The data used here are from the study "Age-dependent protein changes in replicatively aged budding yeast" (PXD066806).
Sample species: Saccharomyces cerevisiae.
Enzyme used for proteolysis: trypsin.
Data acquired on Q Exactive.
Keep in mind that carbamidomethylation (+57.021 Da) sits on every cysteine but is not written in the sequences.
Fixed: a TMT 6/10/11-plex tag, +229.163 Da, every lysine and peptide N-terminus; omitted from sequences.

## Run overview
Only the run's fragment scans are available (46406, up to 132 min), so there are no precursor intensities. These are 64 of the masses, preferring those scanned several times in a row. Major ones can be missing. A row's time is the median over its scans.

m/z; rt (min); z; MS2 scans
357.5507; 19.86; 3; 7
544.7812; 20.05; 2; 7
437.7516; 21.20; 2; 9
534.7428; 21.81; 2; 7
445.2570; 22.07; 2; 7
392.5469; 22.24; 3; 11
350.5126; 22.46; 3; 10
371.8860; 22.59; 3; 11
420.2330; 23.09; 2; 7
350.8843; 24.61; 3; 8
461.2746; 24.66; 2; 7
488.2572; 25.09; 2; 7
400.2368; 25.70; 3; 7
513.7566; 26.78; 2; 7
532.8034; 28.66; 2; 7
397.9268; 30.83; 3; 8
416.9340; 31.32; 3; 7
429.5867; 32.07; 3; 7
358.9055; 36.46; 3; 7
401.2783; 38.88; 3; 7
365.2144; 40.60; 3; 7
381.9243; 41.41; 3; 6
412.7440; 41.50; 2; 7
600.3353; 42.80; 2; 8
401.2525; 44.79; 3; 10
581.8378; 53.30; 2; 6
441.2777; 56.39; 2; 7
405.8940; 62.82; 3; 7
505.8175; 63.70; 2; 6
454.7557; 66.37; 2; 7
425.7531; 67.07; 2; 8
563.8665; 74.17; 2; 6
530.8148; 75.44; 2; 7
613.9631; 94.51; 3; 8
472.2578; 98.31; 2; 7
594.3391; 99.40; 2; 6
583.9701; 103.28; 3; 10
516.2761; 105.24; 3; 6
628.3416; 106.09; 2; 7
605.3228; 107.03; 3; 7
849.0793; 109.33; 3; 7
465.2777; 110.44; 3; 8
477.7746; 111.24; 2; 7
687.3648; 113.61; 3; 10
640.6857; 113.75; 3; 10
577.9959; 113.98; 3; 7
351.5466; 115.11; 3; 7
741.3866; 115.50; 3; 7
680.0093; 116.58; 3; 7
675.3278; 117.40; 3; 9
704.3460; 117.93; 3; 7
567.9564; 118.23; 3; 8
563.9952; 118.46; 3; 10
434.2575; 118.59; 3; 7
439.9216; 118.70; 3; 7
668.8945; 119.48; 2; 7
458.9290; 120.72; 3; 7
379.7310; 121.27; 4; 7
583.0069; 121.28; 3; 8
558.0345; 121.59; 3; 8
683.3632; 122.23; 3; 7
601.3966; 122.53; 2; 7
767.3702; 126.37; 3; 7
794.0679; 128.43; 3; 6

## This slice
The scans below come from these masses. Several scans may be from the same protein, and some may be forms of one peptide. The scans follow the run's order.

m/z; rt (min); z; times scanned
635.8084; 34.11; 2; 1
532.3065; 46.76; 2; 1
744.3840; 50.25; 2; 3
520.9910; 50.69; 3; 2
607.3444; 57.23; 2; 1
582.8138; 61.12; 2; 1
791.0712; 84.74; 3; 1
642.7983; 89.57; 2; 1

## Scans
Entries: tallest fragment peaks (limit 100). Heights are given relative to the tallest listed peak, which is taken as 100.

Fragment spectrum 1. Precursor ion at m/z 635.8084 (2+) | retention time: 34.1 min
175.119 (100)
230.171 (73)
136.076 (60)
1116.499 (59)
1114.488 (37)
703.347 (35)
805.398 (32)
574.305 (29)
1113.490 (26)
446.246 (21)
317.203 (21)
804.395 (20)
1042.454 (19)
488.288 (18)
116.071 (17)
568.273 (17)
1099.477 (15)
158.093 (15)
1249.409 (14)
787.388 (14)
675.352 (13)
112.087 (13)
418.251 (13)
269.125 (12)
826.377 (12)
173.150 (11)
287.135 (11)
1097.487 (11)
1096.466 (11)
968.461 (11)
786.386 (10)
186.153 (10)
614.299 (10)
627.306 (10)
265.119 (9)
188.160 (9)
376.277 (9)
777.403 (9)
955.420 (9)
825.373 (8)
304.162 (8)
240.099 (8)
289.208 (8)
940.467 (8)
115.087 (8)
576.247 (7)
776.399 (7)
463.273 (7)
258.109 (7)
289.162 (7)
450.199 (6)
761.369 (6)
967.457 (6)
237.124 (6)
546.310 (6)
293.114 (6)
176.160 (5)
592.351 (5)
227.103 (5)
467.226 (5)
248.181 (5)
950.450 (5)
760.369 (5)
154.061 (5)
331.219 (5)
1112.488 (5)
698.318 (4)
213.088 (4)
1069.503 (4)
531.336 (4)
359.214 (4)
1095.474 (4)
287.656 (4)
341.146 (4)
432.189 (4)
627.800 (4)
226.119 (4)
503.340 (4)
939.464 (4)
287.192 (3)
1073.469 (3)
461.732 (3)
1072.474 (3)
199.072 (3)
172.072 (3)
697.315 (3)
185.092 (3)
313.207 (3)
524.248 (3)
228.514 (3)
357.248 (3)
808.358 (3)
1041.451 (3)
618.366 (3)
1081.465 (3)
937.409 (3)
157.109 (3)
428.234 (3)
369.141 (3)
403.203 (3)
Marked peaks: 175.12 (y1 +R) | 304.16 (y2 +E) | 467.23 (y3 +Y) | 568.27 (y4 +T) | 697.32 (y5 +E) | 825.37 (y6 +Q) | 317.20 (b1 +S) | 446.25 (b2 +E) | 574.31 (b3 +Q) | 703.35 (b4 +E) | 804.40 (b5 +T) | 967.46 (b6 +Y) | 157.11 (y1-H2O) | 158.09 (y1-NH3) | 287.14 (y2-NH3) | 450.20 (y3-NH3) | 428.23 (b2-H2O) | 786.39 (b5-H2O) | 289.21 (a1) | 418.25 (a2) | 546.31 (a3) | 675.35 (a4) | 776.40 (a5) | 939.46 (a6) | 112.09 (imm R-NH3) | 136.08 (imm Y) | 230.17 (whole tag)
Ranking:
* SEQETYER 99%
From: Myosin-5 (MYO5, Q04439)

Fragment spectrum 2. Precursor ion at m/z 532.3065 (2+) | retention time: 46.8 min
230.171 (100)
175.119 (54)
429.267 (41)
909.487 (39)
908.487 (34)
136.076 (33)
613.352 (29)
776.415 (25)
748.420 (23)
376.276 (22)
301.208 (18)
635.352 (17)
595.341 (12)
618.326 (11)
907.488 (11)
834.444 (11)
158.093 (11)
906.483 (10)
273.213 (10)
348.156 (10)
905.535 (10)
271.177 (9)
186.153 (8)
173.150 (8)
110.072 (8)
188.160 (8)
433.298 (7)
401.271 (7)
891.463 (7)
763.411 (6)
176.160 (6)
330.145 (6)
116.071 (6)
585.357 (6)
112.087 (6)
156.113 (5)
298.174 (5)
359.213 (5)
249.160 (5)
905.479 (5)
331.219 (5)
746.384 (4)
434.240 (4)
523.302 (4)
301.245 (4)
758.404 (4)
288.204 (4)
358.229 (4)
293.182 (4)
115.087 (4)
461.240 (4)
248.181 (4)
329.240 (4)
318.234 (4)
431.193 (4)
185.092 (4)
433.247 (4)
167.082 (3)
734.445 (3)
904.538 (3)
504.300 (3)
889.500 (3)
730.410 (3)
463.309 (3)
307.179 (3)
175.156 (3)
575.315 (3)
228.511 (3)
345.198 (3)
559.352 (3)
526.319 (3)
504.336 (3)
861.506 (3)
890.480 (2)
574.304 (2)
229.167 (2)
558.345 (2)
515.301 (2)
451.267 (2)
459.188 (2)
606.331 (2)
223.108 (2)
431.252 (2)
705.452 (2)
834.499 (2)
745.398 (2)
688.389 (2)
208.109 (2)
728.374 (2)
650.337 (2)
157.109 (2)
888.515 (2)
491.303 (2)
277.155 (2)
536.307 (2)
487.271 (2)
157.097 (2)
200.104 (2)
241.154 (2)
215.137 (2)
Marked peaks: 175.12 (y1 +R) | 288.20 (y2 +I) | 451.27 (y3 +Y) | 635.35 (y5 +PS) | 763.41 (y6 +Q) | 301.21 (b1 +A) | 429.27 (b2 +Q) | 526.32 (b3 +P) | 613.35 (b4 +S) | 776.42 (b5 +Y) | 889.50 (b6 +I) | 157.11 (y1-H2O) | 158.09 (y1-NH3) | 271.18 (y2-NH3) | 434.24 (y3-NH3) | 618.33 (y5-NH3) | 745.40 (y6-H2O) | 746.38 (y6-NH3) | 595.34 (b4-H2O) | 758.40 (b5-H2O) | 273.21 (a1) | 401.27 (a2) | 585.36 (a4) | 748.42 (a5) | 861.51 (a6) | 523.30 (prec-H2O^2) | 330.15 (int(PSY-H2O)) | 348.16 (int(PSY)) | 461.24 (int(PSYI)) | 112.09 (imm R-NH3) | 136.08 (imm Y) | 230.17 (whole tag)
Ranking:
* AQPSYIR 99%
From: Myosin-5 (MYO5, Q04439)

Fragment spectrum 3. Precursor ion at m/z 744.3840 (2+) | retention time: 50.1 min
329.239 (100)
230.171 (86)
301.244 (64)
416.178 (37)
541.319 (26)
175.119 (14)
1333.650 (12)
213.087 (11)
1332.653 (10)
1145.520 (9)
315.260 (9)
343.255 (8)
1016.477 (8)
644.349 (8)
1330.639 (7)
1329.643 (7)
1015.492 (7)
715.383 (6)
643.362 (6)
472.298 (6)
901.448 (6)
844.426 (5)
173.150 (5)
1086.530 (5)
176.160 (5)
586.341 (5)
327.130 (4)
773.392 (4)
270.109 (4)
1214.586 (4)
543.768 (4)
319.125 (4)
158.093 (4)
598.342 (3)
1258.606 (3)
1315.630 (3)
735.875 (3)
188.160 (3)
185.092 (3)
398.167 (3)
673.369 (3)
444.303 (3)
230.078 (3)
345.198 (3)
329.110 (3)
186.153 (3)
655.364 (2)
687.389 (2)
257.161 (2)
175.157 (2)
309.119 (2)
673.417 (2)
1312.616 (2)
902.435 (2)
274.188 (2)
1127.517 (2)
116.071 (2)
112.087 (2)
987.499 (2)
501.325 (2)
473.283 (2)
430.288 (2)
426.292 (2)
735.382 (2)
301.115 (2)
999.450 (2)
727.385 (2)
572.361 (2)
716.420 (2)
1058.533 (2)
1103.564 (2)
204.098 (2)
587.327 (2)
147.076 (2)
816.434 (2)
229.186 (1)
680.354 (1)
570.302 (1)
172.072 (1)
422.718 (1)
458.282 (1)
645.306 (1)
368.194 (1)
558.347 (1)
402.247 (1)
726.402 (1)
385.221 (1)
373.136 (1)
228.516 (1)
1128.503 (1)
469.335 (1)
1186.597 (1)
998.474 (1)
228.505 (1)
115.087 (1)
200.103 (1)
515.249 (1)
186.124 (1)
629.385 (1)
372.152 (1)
Marked peaks: 175.12 (y1 +R) | 274.19 (y2 +V) | 402.25 (y3 +Q) | 473.28 (y4 +A) | 587.33 (y5 +N) | 644.35 (y6 +G) | 773.39 (y7 +E) | 902.44 (y8 +E) | 1016.48 (y9 +N) | 1145.52 (y10 +E) | 343.26 (b1 +I) | 472.30 (b2 +E) | 586.34 (b3 +N) | 715.38 (b4 +E) | 844.43 (b5 +E) | 901.45 (b6 +G) | 1015.49 (b7 +N) | 1086.53 (b8 +A) | 1214.59 (b9 +Q) | 158.09 (y1-NH3) | 257.16 (y2-NH3) | 385.22 (y3-NH3) | 570.30 (y5-NH3) | 999.45 (y9-NH3) | 1127.52 (y10-H2O) | 1128.50 (y10-NH3) | 315.26 (a1) | 444.30 (a2) | 558.35 (a3) | 687.39 (a4) | 816.43 (a5) | 987.50 (a7) | 1058.53 (a8) | 1186.60 (a9) | 735.38 (prec-H2O^2) | 735.88 (prec-NH3^2) | 301.12 (int(EGN)) | 372.15 (int(EGNA)) | 373.14 (int(ENE)) | 112.09 (imm R-NH3) | 230.17 (whole tag)
Ranking:
* IENEEGNAQVR 99%
From: Myosin-5 (MYO5, Q04439)

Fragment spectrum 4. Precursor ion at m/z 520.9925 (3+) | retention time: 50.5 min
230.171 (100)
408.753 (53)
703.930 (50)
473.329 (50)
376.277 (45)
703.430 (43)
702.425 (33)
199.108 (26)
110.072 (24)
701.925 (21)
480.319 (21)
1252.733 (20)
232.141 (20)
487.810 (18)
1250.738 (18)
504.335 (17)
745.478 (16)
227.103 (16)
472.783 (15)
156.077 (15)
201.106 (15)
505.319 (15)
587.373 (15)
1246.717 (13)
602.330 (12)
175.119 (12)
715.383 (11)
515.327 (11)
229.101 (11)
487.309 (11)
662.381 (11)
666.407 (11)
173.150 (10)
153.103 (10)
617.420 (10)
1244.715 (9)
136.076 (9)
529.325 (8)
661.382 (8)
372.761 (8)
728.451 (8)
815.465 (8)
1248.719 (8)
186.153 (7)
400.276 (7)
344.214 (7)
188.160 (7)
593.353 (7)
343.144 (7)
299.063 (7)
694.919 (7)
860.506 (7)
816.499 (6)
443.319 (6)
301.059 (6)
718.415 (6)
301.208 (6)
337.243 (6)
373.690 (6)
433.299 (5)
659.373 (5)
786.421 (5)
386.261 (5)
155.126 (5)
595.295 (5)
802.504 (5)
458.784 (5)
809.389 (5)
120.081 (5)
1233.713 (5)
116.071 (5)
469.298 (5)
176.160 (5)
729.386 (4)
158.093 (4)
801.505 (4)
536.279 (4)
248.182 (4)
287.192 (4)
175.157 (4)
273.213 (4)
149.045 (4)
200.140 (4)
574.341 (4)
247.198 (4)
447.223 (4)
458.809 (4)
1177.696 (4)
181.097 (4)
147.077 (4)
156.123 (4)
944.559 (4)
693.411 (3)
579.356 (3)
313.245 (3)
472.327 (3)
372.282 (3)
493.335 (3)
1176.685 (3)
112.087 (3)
Marked peaks: 376.28 (y1 +K) | 504.34 (y2 +Q) | 617.42 (y3 +L) | 745.48 (y4 +Q) | 860.51 (y5 +D) | 344.21 (b1 +N) | 816.50 (b3 +KD) | 408.75 (b3^2) | 944.56 (b4 +Q) | 472.78 (b4^2) | 529.33 (b5^2 +L) | 593.35 (b6^2 +Q) | 487.31 (y2-NH3) | 728.45 (y4-NH3) | 230.17 (whole tag)
Ranking:
* NKDQLQK 99%
From: Myosin-5 (MYO5, Q04439) (or a close relative)

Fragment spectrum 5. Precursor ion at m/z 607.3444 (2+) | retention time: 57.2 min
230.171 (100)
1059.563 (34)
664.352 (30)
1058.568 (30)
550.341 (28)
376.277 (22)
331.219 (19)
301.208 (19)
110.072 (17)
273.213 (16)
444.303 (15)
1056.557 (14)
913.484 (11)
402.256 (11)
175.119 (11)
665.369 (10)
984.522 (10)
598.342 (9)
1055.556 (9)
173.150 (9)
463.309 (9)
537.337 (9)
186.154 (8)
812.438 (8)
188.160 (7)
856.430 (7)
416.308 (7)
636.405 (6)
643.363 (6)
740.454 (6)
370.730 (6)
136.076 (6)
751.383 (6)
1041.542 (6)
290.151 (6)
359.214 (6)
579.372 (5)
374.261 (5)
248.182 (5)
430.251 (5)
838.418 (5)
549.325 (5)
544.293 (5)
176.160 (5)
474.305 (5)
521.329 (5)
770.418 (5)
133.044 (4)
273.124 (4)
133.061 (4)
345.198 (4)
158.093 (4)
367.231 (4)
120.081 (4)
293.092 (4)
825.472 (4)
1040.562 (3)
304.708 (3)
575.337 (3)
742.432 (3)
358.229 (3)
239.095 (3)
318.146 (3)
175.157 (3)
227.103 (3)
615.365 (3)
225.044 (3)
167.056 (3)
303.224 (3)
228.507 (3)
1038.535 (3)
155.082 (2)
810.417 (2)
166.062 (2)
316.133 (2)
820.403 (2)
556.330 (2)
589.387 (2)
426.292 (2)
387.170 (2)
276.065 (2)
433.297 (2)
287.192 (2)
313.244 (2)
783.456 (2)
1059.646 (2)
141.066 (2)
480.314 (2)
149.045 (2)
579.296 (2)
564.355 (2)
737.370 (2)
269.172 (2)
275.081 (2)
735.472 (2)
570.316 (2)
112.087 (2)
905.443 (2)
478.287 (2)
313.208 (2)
Marked peaks: 376.28 (y1 +K) | 463.31 (y2 +S) | 550.34 (y3 +S) | 665.37 (y4 +D) | 812.44 (y5 +F) | 913.48 (y6 +T) | 301.21 (b1 +A) | 402.26 (b2 +T) | 549.33 (b3 +F) | 664.35 (b4 +D) | 751.38 (b5 +S) | 838.42 (b6 +S) | 820.40 (b6-H2O) | 273.21 (a1) | 374.26 (a2) | 521.33 (a3) | 810.42 (a6) | 598.34 (prec-H2O^2) | 120.08 (imm F) | 230.17 (whole tag)
Ranking:
* ATFDSSK 99%
From: Myosin-5 (MYO5, Q04439) (or a close relative)

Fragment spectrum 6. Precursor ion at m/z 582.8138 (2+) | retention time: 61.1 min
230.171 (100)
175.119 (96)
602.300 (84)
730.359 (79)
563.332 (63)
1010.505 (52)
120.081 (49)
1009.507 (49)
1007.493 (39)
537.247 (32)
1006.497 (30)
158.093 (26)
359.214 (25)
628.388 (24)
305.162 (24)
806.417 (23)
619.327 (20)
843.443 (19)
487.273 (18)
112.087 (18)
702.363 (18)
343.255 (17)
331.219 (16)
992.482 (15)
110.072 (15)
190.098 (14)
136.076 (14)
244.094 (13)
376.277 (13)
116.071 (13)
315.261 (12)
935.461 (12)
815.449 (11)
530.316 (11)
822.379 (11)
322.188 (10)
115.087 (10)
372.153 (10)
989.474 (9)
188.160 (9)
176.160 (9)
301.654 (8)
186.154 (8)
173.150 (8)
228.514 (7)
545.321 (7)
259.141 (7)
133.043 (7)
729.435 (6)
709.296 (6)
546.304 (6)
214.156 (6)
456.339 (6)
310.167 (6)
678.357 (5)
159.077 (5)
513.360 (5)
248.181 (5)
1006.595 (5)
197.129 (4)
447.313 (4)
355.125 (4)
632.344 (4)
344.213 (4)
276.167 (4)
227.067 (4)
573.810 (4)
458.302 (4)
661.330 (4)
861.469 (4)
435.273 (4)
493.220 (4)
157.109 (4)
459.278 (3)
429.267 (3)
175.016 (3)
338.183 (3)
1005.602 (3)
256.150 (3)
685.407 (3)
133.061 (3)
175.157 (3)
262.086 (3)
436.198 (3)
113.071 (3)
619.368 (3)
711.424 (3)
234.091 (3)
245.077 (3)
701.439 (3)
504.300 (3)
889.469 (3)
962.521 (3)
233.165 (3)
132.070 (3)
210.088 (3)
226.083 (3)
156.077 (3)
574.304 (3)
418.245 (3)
Marked peaks: 175.12 (y1 +R) | 322.19 (y2 +F) | 435.27 (y3 +I) | 563.33 (y4 +Q) | 678.36 (y5 +D) | 806.42 (y6 +Q) | 359.21 (b1 +E) | 487.27 (b2 +Q) | 602.30 (b3 +D) | 730.36 (b4 +Q) | 843.44 (b5 +I) | 157.11 (y1-H2O) | 158.09 (y1-NH3) | 305.16 (y2-NH3) | 418.25 (y3-NH3) | 545.32 (y4-H2O) | 546.30 (y4-NH3) | 661.33 (y5-NH3) | 331.22 (a1) | 459.28 (a2) | 702.36 (a4) | 815.45 (a5) | 573.81 (prec-H2O^2) | 574.30 (prec-NH3^2) | 244.09 (int(QD)) | 372.15 (int(QDQ)) | 112.09 (imm R-NH3) | 120.08 (imm F) | 230.17 (whole tag)
Ranking:
* EQDQIFR 99%
From: Myosin-5 (MYO5, Q04439) (or a close relative)

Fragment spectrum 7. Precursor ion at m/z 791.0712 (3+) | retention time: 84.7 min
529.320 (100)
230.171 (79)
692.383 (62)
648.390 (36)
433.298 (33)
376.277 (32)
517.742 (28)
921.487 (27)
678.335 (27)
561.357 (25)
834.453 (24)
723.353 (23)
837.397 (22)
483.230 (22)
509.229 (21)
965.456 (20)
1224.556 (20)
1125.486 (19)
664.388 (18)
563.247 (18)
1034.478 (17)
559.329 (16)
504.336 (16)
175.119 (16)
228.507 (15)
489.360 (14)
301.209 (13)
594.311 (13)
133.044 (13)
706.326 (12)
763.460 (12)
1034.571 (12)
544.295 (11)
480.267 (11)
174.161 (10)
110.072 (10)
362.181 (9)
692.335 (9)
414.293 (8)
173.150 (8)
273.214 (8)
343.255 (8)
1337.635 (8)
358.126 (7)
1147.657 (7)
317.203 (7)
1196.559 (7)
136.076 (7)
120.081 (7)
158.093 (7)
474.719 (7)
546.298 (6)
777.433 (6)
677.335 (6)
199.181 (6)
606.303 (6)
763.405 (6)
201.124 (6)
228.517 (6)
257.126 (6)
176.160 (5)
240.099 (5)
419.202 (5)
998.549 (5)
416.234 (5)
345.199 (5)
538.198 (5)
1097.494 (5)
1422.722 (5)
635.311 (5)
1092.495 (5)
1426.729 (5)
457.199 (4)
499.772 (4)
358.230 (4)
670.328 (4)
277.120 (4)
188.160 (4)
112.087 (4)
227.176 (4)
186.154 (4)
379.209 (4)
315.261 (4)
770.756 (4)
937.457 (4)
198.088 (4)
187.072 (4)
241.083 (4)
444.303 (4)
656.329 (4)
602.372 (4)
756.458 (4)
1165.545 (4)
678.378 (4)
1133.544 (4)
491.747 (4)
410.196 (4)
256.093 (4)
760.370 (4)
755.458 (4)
Marked peaks: 376.28 (y1 +K) | 433.30 (y2 +G) | 504.34 (y3 +A) | 561.36 (y4 +G) | 648.39 (y5 +S) | 777.43 (y6 +E) | 834.45 (y7 +G) | 921.49 (y8 +S) | 1034.57 (y9 +I) | 1147.66 (y10 +I) | 317.20 (b1 +S) | 480.27 (b2 +Y) | 594.31 (b3 +N) | 723.35 (b4 +E) | 837.40 (b5 +N) | 965.46 (b6 +Q) | 1125.49 (b7 +C) | 1224.56 (b8 +V) | 1337.64 (b9 +I) | 706.33 (b4-NH3) | 937.46 (a6) | 1097.49 (a7) | 1196.56 (a8) | 133.04 (imm C(cam)) | 136.08 (imm Y) | 230.17 (whole tag)
Ranking:
* SYNENQCVIISGESGAGK 99%
From: Myosin-5 (MYO5, Q04439) (or a close relative)

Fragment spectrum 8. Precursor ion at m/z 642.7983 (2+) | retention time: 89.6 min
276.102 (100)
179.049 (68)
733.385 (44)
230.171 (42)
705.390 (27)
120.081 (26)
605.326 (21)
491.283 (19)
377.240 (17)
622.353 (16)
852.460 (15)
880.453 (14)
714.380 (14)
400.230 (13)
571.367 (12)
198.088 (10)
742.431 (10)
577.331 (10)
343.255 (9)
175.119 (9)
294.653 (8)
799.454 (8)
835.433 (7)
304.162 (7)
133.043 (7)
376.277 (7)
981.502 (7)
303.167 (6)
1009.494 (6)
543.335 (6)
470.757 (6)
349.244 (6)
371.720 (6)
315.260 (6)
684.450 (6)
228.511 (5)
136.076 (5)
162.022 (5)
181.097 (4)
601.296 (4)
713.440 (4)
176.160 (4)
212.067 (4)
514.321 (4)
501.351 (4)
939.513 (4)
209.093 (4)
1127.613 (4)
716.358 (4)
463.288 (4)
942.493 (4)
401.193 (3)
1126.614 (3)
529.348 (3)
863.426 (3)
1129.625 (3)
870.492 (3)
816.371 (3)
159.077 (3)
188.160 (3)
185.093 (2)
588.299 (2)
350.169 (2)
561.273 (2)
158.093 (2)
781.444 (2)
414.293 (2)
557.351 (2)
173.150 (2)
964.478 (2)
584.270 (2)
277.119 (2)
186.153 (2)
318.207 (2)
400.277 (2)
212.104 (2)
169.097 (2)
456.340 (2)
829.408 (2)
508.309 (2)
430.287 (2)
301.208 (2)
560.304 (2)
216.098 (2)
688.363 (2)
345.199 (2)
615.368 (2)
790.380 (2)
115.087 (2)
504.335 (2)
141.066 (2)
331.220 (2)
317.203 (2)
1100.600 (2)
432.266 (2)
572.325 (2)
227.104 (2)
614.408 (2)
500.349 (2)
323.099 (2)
Marked peaks: 179.05 (y1 +C) | 276.10 (y2 +P) | 377.24 (b1 +F) | 491.28 (b2 +N) | 605.33 (b3 +N) | 733.39 (b4 +Q) | 880.45 (b5 +F) | 1009.49 (b6 +E) | 588.30 (b3-NH3) | 716.36 (b4-NH3) | 863.43 (b5-NH3) | 349.24 (a1) | 463.29 (a2) | 577.33 (a3) | 705.39 (a4) | 852.46 (a5) | 981.50 (a6) | 209.09 (int(EP-H2O)) | 227.10 (int(EP)) | 277.12 (int(FE)) | 120.08 (imm F) | 133.04 (imm C(cam)) | 230.17 (whole tag)
Ranking:
* FNNQFEPC 99%
From: Myosin-5 (MYO5, Q04439)

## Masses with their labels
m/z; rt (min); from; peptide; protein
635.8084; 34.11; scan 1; SEQETYER; MYO5
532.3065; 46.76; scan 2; AQPSYIR; MYO5
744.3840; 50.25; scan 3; IENEEGNAQVR; MYO5
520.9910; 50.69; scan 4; NKDQLQK; MYO5 (or a close relative)
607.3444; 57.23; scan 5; ATFDSSK; MYO5 (or a close relative)
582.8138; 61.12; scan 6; EQDQIFR; MYO5 (or a close relative)
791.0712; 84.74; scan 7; SYNENQCVIISGESGAGK; MYO5 (or a close relative)
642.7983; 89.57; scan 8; FNNQFEPC; MYO5

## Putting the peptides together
- Scans 1, 2, 3, 4, 5, 6, 7 and 8: 8 peptides of Myosin-5 (MYO5, Q04439). These scans cover residues 26-32, 118-135, 196-203, 289-295, 309-319, 444-451, 541-547 and 598-604 of its 1219 residues. 4 of the peptides could also come from a close relative.